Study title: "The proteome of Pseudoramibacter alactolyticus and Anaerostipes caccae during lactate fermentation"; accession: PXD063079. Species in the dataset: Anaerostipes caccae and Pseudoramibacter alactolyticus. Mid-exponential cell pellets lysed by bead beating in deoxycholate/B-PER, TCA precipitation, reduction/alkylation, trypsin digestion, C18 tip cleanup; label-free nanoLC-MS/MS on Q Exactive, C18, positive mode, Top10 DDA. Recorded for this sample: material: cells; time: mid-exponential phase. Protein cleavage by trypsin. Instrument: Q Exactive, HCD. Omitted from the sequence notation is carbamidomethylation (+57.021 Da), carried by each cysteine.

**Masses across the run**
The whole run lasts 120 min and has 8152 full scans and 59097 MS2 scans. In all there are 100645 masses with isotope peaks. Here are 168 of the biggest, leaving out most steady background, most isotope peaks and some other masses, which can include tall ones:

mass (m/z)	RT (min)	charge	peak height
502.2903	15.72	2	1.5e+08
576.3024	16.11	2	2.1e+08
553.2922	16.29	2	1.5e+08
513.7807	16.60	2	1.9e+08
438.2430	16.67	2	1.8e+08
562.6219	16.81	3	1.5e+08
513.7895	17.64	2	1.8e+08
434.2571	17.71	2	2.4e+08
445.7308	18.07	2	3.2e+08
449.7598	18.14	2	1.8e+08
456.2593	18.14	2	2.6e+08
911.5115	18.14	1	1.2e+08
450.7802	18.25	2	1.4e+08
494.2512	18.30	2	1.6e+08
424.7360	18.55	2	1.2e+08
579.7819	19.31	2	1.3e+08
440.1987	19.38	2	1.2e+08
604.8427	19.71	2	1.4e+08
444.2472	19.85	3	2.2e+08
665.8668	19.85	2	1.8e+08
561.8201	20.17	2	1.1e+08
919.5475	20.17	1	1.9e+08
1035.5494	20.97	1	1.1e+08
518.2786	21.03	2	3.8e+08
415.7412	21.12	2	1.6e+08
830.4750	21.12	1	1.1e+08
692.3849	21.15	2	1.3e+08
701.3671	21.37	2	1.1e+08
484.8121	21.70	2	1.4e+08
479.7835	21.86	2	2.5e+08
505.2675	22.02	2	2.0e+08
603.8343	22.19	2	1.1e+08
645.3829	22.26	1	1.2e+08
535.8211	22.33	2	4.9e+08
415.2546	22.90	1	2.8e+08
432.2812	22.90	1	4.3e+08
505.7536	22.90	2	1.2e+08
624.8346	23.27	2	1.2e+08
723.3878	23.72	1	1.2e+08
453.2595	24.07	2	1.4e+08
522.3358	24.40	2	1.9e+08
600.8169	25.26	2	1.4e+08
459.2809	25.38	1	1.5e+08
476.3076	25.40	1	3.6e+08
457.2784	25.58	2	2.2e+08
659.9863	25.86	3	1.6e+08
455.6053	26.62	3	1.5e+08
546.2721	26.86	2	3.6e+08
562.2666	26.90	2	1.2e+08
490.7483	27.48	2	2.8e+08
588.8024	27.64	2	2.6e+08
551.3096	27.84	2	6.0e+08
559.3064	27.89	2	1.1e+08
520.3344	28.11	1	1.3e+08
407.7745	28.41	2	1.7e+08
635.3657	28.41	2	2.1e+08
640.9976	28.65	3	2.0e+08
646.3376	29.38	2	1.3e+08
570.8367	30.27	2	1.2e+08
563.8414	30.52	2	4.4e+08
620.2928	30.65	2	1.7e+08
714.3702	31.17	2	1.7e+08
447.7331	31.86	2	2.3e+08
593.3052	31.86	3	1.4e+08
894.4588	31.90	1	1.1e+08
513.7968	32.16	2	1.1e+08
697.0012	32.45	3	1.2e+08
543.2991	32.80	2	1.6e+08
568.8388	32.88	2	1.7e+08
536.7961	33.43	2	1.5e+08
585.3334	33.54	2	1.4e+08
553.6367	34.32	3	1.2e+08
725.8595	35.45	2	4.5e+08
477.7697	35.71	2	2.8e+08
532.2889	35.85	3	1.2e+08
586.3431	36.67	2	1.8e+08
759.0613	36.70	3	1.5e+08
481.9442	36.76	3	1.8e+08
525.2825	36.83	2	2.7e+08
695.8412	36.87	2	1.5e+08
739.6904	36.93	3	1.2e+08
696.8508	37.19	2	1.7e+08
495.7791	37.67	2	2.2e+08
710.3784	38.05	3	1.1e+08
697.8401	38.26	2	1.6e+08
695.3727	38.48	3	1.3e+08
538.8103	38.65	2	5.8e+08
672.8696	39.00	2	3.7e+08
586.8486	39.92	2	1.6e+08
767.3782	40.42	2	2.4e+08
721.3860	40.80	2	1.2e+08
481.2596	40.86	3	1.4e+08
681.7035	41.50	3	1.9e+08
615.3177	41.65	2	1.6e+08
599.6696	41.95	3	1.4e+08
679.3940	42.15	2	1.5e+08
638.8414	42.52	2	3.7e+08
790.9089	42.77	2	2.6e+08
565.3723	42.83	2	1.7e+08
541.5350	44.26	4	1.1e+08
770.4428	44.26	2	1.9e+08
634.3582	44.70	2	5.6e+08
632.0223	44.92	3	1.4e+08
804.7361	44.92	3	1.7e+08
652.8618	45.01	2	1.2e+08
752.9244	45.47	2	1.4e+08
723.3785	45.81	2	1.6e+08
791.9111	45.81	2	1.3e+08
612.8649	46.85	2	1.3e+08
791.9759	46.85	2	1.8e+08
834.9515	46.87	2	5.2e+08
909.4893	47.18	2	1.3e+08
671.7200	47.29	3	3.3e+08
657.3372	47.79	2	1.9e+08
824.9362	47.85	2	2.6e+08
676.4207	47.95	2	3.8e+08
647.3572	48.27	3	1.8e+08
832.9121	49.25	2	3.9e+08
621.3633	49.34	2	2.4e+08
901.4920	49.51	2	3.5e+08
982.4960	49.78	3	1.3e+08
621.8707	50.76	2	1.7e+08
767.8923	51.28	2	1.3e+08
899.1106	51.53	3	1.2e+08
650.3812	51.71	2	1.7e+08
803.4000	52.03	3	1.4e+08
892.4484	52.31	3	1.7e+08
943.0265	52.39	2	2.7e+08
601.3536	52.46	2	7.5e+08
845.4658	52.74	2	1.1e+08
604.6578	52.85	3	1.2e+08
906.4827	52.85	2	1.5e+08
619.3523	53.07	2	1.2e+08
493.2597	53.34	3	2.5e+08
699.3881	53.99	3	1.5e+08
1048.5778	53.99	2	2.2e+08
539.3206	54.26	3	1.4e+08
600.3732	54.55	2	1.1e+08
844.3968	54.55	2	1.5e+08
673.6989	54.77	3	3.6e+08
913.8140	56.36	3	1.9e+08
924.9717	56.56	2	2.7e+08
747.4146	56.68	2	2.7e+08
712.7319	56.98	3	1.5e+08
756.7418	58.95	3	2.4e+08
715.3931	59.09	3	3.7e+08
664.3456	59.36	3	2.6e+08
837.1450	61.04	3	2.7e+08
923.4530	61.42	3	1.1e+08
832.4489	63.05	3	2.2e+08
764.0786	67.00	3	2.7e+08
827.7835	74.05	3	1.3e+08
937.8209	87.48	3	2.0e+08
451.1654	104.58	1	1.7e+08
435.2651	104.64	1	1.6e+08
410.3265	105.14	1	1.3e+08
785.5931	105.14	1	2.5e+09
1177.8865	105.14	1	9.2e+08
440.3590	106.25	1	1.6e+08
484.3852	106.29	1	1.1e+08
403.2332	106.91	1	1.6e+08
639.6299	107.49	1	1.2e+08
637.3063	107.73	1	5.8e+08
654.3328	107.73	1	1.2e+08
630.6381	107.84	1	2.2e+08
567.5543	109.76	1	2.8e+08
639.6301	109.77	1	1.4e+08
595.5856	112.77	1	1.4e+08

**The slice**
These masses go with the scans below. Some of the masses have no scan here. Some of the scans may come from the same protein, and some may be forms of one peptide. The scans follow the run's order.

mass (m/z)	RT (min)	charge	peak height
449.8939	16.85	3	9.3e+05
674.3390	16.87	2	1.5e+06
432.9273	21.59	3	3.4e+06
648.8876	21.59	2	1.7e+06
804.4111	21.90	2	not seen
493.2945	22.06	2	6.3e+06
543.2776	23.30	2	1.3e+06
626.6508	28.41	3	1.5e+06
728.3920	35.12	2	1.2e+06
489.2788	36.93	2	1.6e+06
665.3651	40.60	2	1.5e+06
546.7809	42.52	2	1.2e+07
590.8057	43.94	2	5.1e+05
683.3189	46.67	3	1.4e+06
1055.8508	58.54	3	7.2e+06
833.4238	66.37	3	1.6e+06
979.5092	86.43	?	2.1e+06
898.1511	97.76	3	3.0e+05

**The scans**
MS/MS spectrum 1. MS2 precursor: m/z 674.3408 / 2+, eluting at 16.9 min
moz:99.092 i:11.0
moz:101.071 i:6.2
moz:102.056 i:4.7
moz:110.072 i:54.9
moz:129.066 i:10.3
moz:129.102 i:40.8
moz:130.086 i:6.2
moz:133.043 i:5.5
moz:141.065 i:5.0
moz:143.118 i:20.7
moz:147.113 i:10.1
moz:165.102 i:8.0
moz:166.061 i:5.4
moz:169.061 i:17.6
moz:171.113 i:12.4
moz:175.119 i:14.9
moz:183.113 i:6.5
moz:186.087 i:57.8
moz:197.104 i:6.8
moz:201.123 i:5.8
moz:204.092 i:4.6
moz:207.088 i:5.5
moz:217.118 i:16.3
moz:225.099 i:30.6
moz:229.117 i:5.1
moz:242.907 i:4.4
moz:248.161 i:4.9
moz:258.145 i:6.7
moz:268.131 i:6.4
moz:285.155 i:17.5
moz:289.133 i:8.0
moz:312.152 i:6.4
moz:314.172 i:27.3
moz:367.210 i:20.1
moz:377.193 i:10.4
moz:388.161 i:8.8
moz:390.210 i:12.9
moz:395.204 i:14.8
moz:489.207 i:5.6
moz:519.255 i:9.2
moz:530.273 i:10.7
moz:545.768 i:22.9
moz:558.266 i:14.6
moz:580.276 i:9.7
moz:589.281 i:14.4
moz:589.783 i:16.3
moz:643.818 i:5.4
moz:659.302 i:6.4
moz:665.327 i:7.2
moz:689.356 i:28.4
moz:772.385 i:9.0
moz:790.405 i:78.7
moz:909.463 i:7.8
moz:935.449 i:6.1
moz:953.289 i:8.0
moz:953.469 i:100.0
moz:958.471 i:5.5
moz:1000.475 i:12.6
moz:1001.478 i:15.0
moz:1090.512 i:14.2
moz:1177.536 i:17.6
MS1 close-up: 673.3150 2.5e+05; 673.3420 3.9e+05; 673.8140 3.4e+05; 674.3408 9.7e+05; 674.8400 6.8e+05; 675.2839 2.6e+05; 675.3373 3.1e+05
Peptide candidates:
1) AVSHYTGIEAGSR (prob. 0.99)
Interpreted peaks: 101.071 [AG-CO internal], 102.056 [immonium E], 110.072 [immonium H], 129.066 [AG internal], 143.118 [a(2)], 171.113 [b(2)], 175.119 [y(1)], 197.104 [SH-CO internal], 207.088 [SH-H2O internal], 225.099 [SH internal], 258.145 [b(3)], 314.172 [IEA internal], 367.210 [a(4)], 377.193 [b(4)-H2O], 388.161 [SHY internal], 390.210 [y(4)], 395.204 [b(4)], 489.207 [SHYT internal], 519.255 [y(5)], 530.273 [a(5)], 545.768 [y(10)++], 558.266 [b(5)], 580.276 [y(11)-H2O++], 589.281 [y(11)++], 589.783 [y(11)++ M+1], 665.327 [parent-H2O++], 689.356 [y(7)], 790.405 [y(8)], 935.449 [y(9)-H2O], 953.469 [y(9)], 958.471 [b(9)]

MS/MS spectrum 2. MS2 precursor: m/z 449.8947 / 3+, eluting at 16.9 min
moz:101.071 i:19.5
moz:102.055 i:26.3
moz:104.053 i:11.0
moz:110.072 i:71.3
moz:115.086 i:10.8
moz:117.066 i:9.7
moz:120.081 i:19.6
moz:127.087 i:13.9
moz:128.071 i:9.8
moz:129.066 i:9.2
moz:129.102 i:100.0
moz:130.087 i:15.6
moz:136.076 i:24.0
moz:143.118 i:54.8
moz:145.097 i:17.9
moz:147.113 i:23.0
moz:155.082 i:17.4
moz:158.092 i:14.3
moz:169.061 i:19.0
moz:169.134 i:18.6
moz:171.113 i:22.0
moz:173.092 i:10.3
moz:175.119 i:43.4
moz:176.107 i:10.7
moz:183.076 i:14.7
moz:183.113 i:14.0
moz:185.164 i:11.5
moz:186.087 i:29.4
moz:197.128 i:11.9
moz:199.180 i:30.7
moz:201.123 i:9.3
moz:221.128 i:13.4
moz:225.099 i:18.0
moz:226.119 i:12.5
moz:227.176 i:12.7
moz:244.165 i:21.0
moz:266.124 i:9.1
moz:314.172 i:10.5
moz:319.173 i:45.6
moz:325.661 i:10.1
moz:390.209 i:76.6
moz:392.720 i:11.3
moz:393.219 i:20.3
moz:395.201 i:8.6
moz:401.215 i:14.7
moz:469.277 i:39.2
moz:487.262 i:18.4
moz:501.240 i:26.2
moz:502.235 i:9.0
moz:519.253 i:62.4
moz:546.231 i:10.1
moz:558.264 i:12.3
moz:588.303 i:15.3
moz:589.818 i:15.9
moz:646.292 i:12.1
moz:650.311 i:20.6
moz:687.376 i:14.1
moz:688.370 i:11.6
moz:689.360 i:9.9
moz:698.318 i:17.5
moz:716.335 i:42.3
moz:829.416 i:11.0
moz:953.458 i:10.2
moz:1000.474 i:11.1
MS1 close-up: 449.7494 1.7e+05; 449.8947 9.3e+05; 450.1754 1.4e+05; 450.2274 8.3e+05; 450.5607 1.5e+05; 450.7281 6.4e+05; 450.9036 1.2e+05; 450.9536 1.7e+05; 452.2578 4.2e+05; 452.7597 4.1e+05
The same neutral mass as scan 1, in a different charge state and at about the same time. Shared peaks include scan 1's b(2), b(4), b(5), y(1), y(4), y(5), y(7) and y(9).
Peptide candidates:
1) AVSHYTGIEAGSR (prob. 0.99)
Interpreted peaks: 101.071 [AG-CO internal], 102.055 [immonium E], 110.072 [immonium H], 129.066 [AG internal], 136.076 [immonium Y], 143.118 [a(2)], 158.092 [y(1)-NH3], 171.113 [b(2)], 175.119 [y(1)], 225.099 [SH internal], 314.172 [IEA internal], 319.173 [y(3)], 390.209 [y(4)], 395.201 [b(4)], 501.240 [y(5)-H2O], 502.235 [y(5)-NH3], 519.253 [y(5)], 558.264 [b(5)], 689.360 [y(7)], 698.318 [b(7)-H2O], 716.335 [b(7)], 829.416 [b(8)], 953.458 [y(9)]

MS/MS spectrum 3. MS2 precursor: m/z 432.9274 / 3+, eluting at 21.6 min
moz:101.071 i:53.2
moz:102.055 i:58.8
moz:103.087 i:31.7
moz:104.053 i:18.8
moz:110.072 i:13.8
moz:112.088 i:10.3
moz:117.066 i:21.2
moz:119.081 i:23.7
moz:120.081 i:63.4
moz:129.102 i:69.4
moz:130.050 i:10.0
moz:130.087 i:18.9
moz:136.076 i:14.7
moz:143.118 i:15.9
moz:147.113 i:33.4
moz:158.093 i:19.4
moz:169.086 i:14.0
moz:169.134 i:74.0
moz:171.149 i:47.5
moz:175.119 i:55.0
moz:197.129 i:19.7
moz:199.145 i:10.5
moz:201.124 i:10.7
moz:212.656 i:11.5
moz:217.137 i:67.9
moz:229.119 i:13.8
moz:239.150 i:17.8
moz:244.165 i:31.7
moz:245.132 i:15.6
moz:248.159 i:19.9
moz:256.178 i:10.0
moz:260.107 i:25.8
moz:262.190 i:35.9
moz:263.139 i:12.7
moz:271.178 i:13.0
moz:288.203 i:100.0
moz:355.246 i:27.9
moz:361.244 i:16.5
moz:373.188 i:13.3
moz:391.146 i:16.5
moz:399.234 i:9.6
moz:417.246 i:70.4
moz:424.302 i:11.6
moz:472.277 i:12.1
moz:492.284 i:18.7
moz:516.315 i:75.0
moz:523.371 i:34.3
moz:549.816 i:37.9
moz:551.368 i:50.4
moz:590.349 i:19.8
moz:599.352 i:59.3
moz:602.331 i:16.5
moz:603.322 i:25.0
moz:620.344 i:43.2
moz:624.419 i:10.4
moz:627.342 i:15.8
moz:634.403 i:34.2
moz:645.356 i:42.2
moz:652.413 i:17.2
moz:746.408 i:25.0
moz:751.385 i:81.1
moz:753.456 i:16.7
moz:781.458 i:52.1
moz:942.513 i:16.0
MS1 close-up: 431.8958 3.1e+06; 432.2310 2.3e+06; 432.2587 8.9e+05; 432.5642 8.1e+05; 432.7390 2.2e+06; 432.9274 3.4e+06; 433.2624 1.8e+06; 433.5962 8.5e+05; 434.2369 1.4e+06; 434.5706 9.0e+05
Peptide candidates:
1) VVRPVTEVEIR (prob. 0.99)
Interpreted peaks: 102.055 [immonium E], 112.088 [immonium R-NH3], 158.093 [y(1)-NH3], 169.134 [PV-CO internal], 171.149 [a(2)], 175.119 [y(1)], 197.129 [PV internal], 199.145 [b(2)], 201.124 [VT internal], 229.119 [EV internal], 256.178 [VR internal], 271.178 [y(2)-NH3], 288.203 [y(2)], 355.246 [b(3)], 399.234 [y(3)-H2O], 417.246 [y(3)], 516.315 [y(4)], 523.371 [a(5)], 549.816 [y(9)++], 551.368 [b(5)], 590.349 [y(10)-H2O++], 599.352 [y(10)++], 624.419 [a(6)], 627.342 [y(5)-H2O], 634.403 [b(6)-H2O], 645.356 [y(5)], 652.413 [b(6)], 746.408 [y(6)], 781.458 [b(7)]

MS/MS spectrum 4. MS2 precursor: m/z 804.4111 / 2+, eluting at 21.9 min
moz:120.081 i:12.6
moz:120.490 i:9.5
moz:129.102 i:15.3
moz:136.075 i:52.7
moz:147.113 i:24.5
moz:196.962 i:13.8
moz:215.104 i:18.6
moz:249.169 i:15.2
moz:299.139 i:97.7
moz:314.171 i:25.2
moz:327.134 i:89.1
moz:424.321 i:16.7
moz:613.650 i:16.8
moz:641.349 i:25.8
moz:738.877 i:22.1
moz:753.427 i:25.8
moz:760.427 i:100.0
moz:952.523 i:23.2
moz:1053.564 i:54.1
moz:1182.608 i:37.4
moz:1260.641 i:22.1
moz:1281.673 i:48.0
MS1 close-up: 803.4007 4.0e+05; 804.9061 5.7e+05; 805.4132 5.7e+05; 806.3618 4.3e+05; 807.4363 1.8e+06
Peptide candidates:
1) YYVETAQNHLIEK (prob. 0.99)
Interpreted peaks: 129.102 [y(1)-H2O], 136.075 [immonium Y], 147.113 [y(1)], 299.139 [a(2)], 327.134 [b(2)], 641.349 [y(11)++], 753.427 [y(6)], 952.523 [y(8)], 1053.564 [y(9)], 1182.608 [y(10)], 1281.673 [y(11)]

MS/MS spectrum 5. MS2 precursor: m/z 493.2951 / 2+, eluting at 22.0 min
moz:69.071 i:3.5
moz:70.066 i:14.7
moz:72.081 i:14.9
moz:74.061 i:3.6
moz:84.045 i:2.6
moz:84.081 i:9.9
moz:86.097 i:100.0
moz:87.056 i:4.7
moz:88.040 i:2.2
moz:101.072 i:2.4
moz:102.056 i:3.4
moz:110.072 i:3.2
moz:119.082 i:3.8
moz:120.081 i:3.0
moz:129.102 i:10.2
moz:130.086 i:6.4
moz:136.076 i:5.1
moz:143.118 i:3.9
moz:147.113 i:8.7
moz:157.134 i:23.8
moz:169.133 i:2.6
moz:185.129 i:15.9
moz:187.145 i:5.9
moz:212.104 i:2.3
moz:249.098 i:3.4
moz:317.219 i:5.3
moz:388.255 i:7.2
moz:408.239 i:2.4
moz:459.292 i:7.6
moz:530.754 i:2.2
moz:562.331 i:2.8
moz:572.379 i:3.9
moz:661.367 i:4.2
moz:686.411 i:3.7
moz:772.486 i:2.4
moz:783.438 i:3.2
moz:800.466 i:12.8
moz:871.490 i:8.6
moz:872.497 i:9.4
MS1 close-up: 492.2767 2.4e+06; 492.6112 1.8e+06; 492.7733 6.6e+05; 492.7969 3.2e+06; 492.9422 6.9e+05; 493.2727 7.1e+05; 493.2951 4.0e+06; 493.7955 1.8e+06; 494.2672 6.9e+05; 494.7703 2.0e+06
Peptide candidates:
1) IANNLAAGLK at M+1 (prob. 0.90)
Interpreted peaks: 84.081 [immonium K-NH3], 86.097 [immonium L/I], 87.056 [immonium N], 129.102 [y(1)-H2O], 130.086 [y(1)-NH3], 147.113 [y(1)], 157.134 [a(2)], 185.129 [b(2)], 317.219 [y(3)], 388.255 [y(4)], 459.292 [y(5)], 572.379 [y(6)], 686.411 [y(7)], 783.438 [y(8)-NH3], 800.466 [y(8)], 871.490 [y(9)], 872.497 [y(9) M+1]

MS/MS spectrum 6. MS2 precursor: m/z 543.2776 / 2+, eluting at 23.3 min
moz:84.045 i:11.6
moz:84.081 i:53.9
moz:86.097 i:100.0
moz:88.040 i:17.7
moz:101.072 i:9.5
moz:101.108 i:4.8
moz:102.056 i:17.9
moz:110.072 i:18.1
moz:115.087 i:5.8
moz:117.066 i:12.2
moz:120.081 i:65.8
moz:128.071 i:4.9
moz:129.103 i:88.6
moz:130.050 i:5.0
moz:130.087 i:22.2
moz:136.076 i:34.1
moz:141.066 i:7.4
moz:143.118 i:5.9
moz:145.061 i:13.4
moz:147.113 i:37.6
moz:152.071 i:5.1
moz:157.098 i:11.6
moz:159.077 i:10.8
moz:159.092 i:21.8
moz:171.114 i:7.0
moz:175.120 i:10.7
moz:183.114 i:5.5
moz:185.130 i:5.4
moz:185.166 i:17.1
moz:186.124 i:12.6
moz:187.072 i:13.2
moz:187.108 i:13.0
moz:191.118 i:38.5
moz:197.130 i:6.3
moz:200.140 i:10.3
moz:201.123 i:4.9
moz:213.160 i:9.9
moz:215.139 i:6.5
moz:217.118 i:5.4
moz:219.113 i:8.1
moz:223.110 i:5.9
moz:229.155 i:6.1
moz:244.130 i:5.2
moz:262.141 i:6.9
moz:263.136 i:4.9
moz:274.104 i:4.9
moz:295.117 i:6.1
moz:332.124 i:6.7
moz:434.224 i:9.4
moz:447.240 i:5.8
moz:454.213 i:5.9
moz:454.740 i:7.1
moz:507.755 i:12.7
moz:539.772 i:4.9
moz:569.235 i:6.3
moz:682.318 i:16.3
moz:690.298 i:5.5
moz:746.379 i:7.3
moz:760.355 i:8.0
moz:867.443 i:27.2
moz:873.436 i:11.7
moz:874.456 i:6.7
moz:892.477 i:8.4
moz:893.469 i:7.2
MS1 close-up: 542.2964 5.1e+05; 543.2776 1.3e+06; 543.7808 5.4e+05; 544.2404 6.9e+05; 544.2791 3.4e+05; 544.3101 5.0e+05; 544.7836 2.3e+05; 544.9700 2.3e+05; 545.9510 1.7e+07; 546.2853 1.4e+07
Peptide candidates:
1) AFGKLDCFK (prob. 0.99)
Interpreted peaks: 84.081 [immonium K-NH3], 86.097 [immonium L/I], 88.040 [immonium D], 101.108 [immonium K], 120.081 [immonium F], 129.103 [y(1)-H2O], 130.087 [y(1)-NH3], 147.113 [y(1)], 191.118 [a(2)], 219.113 [b(2)], 434.224 [y(7)++], 454.213 [y(3)], 507.755 [y(8)++], 569.235 [y(4)], 682.318 [y(5)], 867.443 [y(7)]

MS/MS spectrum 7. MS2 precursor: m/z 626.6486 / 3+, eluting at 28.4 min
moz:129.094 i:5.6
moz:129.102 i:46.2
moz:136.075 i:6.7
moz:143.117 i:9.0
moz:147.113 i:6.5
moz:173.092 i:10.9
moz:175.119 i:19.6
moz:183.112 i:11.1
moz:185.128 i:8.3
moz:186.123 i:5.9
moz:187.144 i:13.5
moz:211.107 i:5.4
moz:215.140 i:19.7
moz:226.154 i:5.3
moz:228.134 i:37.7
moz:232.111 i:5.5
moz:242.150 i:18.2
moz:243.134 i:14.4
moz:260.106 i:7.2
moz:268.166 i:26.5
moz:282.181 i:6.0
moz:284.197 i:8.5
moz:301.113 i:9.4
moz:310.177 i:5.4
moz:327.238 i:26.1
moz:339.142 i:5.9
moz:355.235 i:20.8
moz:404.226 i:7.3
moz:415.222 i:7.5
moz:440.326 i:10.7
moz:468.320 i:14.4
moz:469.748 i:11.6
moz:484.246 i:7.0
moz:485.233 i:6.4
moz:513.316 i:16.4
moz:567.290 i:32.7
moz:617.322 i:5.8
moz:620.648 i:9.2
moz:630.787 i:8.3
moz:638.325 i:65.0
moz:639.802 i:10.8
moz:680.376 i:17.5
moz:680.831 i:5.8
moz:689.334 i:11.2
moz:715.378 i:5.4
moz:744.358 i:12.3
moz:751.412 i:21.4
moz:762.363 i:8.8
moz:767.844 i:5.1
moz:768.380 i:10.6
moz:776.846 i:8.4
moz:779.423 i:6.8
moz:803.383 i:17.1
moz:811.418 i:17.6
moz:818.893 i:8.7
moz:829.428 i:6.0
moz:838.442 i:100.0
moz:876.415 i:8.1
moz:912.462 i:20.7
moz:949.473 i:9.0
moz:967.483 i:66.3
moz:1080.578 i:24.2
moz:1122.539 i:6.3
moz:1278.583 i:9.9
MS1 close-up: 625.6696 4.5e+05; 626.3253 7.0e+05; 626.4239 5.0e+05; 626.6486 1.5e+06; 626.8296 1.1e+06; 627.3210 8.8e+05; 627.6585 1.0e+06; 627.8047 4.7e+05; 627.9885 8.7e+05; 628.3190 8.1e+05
Peptide candidates:
1) KLCVVN[Deamidated]GGHTMSAYIAR (prob. 0.98)
Interpreted peaks: 136.075 [immonium Y], 175.119 [y(1)], 415.222 [b(8)++], 620.648 [parent-H2O+++], 630.787 [y(12)-H2O++], 639.802 [y(12)++], 680.376 [y(6)], 680.831 [y(13)-NH3++], 689.334 [y(13)++], 715.378 [b(6)], 811.418 [y(7)], 818.893 [y(15)++], 829.428 [b(8)], 912.462 [y(8)], 949.473 [b(9)-NH3], 1278.583 [y(12)]

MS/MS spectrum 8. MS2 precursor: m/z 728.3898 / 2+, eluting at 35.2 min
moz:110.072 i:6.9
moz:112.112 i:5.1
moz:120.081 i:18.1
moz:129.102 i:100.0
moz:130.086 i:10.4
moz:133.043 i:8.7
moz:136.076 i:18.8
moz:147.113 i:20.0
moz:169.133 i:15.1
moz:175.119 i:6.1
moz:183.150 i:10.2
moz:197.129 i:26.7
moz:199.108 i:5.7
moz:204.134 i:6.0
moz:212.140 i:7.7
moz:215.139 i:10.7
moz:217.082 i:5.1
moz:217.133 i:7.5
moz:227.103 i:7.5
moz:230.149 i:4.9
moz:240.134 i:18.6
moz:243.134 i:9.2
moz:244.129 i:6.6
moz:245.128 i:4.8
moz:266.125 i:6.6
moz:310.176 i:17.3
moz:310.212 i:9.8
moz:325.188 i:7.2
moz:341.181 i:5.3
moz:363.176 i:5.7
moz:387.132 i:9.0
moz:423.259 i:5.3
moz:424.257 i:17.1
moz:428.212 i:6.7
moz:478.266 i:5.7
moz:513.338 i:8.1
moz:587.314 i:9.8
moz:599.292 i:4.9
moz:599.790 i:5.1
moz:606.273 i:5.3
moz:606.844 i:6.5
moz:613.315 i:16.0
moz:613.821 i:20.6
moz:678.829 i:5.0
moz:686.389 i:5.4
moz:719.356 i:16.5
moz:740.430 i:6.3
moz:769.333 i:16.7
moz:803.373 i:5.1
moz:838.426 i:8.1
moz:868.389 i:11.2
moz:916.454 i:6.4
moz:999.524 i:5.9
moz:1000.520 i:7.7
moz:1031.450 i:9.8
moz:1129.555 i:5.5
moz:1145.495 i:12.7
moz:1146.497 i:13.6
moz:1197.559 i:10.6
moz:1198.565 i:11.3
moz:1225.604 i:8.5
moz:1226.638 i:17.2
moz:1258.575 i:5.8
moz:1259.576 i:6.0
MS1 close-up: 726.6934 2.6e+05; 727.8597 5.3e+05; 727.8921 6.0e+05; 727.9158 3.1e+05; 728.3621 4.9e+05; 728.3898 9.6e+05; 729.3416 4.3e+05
Peptide candidates:
1) KTPECVAFVLYK at M+1 (prob. 0.99)
Interpreted peaks: 120.081 [immonium F], 129.102 [y(1)-H2O], 130.086 [y(1)-NH3], 133.043 [immonium C(cam)], 136.076 [immonium Y], 147.113 [y(1)], 212.140 [b(2)-H2O], 230.149 [b(2)], 310.176 [y(2)], 423.259 [y(3)], 613.315 [y(10)++], 613.821 [y(10)++ M+1], 740.430 [y(6)], 999.524 [y(8)], 1000.520 [y(8) M+1]

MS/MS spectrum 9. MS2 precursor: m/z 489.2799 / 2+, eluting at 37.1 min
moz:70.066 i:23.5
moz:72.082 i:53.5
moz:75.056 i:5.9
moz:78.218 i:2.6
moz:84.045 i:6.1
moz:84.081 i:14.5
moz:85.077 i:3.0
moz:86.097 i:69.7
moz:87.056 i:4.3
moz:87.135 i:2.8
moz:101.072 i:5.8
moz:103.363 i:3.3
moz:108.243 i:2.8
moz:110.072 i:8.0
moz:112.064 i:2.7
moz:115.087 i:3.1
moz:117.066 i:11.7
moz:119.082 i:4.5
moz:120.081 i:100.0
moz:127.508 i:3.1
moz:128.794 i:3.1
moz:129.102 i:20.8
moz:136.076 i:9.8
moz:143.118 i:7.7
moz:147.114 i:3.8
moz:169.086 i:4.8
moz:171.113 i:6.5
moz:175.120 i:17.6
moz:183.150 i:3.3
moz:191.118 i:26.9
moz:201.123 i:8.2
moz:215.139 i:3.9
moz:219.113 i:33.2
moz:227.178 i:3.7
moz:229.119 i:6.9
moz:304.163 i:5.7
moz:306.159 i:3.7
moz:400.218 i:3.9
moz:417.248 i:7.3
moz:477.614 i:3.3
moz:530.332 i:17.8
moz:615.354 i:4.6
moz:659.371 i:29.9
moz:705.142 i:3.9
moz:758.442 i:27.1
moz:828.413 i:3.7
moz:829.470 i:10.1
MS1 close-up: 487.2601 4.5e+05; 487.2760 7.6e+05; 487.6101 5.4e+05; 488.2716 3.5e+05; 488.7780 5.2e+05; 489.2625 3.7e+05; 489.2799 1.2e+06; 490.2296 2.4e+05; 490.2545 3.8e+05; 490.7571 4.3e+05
Peptide candidates:
1) FAVEILER at M+1 (prob. 0.99)
Interpreted peaks: 72.082 [immonium V], 84.045 [immonium E-H2O], 86.097 [immonium L/I], 120.081 [immonium F], 143.118 [AV-CO internal], 171.113 [AV internal], 175.120 [y(1)], 191.118 [a(2)], 201.123 [VE-CO internal], 219.113 [b(2)], 227.178 [IL internal], 229.119 [VE internal], 304.163 [y(2)], 400.218 [y(3)-NH3], 417.248 [y(3)], 530.332 [y(4)], 659.371 [y(5)], 758.442 [y(6)], 829.470 [y(7)]

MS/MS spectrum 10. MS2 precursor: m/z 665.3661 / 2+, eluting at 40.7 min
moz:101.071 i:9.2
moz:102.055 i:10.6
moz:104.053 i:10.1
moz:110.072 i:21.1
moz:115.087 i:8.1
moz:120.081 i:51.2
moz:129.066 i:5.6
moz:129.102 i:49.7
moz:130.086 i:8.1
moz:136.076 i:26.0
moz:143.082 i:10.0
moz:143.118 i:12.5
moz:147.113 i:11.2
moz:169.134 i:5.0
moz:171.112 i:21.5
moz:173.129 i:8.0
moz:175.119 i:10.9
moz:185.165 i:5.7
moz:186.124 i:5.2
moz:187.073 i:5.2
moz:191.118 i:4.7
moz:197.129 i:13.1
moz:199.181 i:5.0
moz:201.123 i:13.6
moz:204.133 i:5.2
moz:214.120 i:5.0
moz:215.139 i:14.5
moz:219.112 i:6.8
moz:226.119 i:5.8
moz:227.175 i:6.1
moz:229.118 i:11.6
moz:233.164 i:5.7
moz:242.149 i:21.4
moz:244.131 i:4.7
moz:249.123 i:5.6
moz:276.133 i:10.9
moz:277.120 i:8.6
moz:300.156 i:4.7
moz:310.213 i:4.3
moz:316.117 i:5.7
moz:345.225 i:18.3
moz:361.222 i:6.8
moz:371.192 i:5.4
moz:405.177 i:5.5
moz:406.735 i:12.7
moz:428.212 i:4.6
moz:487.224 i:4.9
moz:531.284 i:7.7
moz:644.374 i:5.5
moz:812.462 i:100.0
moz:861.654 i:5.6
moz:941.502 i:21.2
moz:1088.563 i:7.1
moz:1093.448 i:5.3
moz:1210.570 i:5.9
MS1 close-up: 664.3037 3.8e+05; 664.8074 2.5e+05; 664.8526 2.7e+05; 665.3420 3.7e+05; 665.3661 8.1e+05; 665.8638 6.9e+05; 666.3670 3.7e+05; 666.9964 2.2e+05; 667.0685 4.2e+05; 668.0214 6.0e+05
Peptide candidates:
1) LGAFEPALADGIR (prob. 0.99)
Interpreted peaks: 101.071 [GA-CO internal], 102.055 [immonium E], 120.081 [immonium F], 129.066 [GA internal], 143.118 [a(2)], 171.112 [b(2)], 175.119 [y(1)], 187.073 [AD internal], 191.118 [AF-CO internal], 219.112 [AF internal], 242.149 [b(3)], 249.123 [FE-CO internal], 276.133 [GAF internal], 277.120 [FE internal], 300.156 [LAD internal], 345.225 [y(3)], 371.192 [ALAD internal], 405.177 [GAFE internal], 406.735 [y(8)++], 531.284 [y(5)], 644.374 [y(6)], 812.462 [y(8)], 941.502 [y(9)], 1088.563 [y(10)]

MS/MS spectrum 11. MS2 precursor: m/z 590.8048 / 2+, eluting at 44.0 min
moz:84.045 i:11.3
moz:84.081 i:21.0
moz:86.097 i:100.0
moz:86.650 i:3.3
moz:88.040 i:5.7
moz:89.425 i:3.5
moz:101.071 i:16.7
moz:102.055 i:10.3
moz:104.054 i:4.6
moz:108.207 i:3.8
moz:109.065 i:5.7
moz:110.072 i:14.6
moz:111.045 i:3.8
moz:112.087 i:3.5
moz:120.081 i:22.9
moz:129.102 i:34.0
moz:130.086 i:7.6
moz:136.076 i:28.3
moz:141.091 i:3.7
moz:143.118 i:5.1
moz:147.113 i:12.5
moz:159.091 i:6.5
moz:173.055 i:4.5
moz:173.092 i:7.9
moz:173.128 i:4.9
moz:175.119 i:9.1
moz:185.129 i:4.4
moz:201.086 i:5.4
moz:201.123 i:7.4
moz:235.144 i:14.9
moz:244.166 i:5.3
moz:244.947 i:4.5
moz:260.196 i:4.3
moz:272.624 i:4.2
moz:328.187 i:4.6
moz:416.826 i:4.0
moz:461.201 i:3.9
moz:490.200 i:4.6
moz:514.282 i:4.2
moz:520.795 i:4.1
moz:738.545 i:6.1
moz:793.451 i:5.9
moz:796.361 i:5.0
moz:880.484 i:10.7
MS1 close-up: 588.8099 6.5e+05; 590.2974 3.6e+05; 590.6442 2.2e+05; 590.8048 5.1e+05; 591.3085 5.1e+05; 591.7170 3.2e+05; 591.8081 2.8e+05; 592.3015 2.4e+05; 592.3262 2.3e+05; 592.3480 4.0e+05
Peptide candidates:
1) DGQSSFLWIK (prob. 0.80)
Interpreted peaks: 84.045 [immonium Q-NH3], 84.081 [immonium K-NH3], 86.097 [immonium L/I], 88.040 [a(1)], 101.071 [immonium Q], 120.081 [immonium F], 129.102 [y(1)-H2O], 130.086 [y(1)-NH3], 147.113 [y(1)], 159.091 [immonium W], 173.055 [b(2)], 260.196 [y(2)], 793.451 [y(6)], 880.484 [y(7)]

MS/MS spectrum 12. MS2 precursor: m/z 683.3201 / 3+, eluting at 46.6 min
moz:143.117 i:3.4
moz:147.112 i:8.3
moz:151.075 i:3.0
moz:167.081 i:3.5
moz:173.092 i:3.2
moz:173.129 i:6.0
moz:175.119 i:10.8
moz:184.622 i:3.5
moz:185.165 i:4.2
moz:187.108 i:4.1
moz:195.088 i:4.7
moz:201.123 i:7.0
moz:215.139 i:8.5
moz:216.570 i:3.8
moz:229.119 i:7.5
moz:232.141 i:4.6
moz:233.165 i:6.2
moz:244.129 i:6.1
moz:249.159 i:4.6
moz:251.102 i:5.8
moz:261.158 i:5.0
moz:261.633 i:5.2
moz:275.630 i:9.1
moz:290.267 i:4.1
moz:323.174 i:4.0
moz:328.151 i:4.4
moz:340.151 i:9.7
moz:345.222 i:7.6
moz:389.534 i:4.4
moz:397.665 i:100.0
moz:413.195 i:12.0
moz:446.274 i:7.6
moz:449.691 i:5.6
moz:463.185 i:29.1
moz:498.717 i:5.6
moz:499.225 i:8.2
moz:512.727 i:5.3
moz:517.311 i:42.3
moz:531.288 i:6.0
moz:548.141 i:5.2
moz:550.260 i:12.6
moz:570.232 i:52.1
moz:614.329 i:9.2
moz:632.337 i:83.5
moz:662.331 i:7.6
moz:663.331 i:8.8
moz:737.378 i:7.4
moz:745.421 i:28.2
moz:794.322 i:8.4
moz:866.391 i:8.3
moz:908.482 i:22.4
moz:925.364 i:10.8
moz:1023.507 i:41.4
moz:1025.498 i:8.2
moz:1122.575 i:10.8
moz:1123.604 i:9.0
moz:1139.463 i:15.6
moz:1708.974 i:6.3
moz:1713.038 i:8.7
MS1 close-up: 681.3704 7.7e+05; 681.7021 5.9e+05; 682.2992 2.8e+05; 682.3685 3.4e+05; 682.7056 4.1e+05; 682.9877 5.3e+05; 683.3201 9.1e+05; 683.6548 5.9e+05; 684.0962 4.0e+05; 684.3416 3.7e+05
Peptide candidates:
1) HGFAHEDMVDYIDATIGR at M+1 (prob. 0.99)
Interpreted peaks: 173.092 [AT internal], 175.119 [y(1)], 195.088 [b(2)], 201.123 [ID-CO internal], 215.139 [TI internal], 229.119 [ID internal], 232.141 [y(2)], 275.630 [b(5)++], 340.151 [b(6)++], 345.222 [y(3)], 397.665 [b(7)++], 413.195 [b(4)], 446.274 [y(4)], 463.185 [b(8)++], 512.727 [b(9)++], 517.311 [y(5)], 550.260 [b(5)], 570.232 [b(10)++], 614.329 [y(6)-H2O], 632.337 [y(6)], 745.421 [y(7)], 794.322 [b(7)], 908.482 [y(8)], 925.364 [b(8)], 1023.507 [y(9)], 1122.575 [y(10)], 1139.463 [b(10)]

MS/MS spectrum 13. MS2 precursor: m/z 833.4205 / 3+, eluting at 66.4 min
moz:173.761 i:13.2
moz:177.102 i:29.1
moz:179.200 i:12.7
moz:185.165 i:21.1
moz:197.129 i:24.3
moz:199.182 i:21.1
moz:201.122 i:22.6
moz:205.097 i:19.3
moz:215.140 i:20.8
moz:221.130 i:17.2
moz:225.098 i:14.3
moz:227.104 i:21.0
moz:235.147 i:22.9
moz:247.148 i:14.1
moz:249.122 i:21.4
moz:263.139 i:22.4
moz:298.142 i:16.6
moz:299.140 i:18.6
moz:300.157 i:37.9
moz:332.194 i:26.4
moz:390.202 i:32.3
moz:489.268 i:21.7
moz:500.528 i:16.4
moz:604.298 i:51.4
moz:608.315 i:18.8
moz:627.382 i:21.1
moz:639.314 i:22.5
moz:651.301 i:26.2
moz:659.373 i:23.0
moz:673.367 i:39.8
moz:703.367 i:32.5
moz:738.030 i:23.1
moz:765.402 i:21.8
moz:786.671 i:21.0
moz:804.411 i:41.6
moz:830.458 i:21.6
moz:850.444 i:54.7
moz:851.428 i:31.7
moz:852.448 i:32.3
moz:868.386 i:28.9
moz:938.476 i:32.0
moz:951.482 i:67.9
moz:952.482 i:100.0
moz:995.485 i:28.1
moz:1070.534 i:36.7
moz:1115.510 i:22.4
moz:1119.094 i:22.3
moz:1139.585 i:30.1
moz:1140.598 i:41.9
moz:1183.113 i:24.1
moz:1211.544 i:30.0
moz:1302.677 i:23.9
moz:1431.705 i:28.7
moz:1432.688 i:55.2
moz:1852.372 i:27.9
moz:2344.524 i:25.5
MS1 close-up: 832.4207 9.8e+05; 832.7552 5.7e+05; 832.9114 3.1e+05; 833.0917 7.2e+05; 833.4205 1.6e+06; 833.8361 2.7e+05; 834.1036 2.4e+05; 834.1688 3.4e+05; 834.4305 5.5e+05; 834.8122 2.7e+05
Peptide candidates:
1) GFIADLLHNTGYEITFVDVNEK at M+3 (prob. 0.75)
2) GFIADLLHN[Deamidated]TGYEITFVDVNEK at M+2 (prob. 0.15)
Interpreted peaks (best match): 177.102 [a(2)], 205.097 [b(2)], 300.157 [IAD internal], 390.202 [y(3)], 489.268 [y(4)], 604.298 [y(5)], 703.367 [y(6)], 850.444 [y(7)], 951.482 [y(8)], 952.482 [y(8) M+1], 995.485 [b(18)-NH3++], 1139.585 [b(11)], 1140.598 [b(11) M+1], 1302.677 [b(12)], 1431.705 [b(13)]

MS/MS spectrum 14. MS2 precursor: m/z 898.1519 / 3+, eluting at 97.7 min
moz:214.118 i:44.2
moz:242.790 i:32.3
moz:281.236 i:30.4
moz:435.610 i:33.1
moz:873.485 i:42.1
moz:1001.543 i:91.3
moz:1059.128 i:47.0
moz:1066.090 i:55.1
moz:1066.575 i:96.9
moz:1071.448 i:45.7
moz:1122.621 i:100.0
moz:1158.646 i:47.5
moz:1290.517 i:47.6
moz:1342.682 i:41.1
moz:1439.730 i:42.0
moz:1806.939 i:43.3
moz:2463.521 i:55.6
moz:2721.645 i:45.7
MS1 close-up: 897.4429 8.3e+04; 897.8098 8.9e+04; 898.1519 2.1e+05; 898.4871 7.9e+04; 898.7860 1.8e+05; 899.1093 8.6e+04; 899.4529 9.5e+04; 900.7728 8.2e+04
Peptide candidates: unidentified

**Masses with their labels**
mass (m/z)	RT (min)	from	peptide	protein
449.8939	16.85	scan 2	AVSHYTGIEAGSR	Mannitol dehydrogenase domain protein (B0MDG4)
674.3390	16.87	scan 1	AVSHYTGIEAGSR	Mannitol dehydrogenase domain protein (B0MDG4)
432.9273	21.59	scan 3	VVRPVTEVEIR	Bacterial transferase hexapeptide repeat protein (B0M942)
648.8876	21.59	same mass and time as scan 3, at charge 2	VVRPVTEVEIR	Bacterial transferase hexapeptide repeat protein (B0M942)
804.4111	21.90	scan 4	YYVETAQNHLIEK	Bacterial transferase hexapeptide repeat protein (B0M942)
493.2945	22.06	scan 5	IANNLAAGLK at M+1	Mannitol dehydrogenase domain protein (B0MDG4)
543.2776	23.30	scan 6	AFGKLDCFK	ErfK/YbiS/YcfS/YnhG (B0MC59)
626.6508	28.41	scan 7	KLCVVN[Deamidated]GGHTMSAYIAR	Mannitol dehydrogenase domain protein (B0MDG4)
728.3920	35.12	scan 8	KTPECVAFVLYK at M+1	ErfK/YbiS/YcfS/YnhG (B0MC59)
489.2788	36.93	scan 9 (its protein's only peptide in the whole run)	FAVEILER at M+1	Oxidoreductase, FAD/FMN-binding protein (B0MC38) (rests on one peptide)
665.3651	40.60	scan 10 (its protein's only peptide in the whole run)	LGAFEPALADGIR	Oxidoreductase, FAD/FMN-binding protein (B0MC38) (rests on one peptide)
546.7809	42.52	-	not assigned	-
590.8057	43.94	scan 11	DGQSSFLWIK (uncertain)	ErfK/YbiS/YcfS/YnhG (B0MC59), if the peptide is right
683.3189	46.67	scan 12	HGFAHEDMVDYIDATIGR at M+1	Mannitol dehydrogenase domain protein (B0MDG4)
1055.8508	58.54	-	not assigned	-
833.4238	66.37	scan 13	GFIADLLHNTGYEITFVDVNEK at M+3 (uncertain)	Mannitol dehydrogenase domain protein (B0MDG4)
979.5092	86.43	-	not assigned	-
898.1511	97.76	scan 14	not assigned	-

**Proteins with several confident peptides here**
- Scans 1, 2, 5, 7, 12 and 13: 5 peptides of Mannitol dehydrogenase domain protein (ANACAC_01607, B0MDG4, Anaerostipes caccae). These scans cover residues 14-35, 97-106, 211-227, 262-279 and 356-368 of its 387 residues.
- Scans 3 and 4: 2 peptides of Bacterial transferase hexapeptide repeat protein (ANACAC_00069, B0M942, Anaerostipes caccae). These scans cover residues 128-138 and 146-158 of its 160 residues.
- Scans 6 and 8: 2 peptides of ErfK/YbiS/YcfS/YnhG (ANACAC_01150, B0MC59, Anaerostipes caccae). These scans cover residues 131-139 and 375-386 of its 460 residues. Scan 11 may belong here too.
- Scans 9 and 10: 2 peptides of Oxidoreductase, FAD/FMN-binding protein (ANACAC_01129, B0MC38, Anaerostipes caccae). These scans cover residues 193-200 and 215-227 of its 356 residues.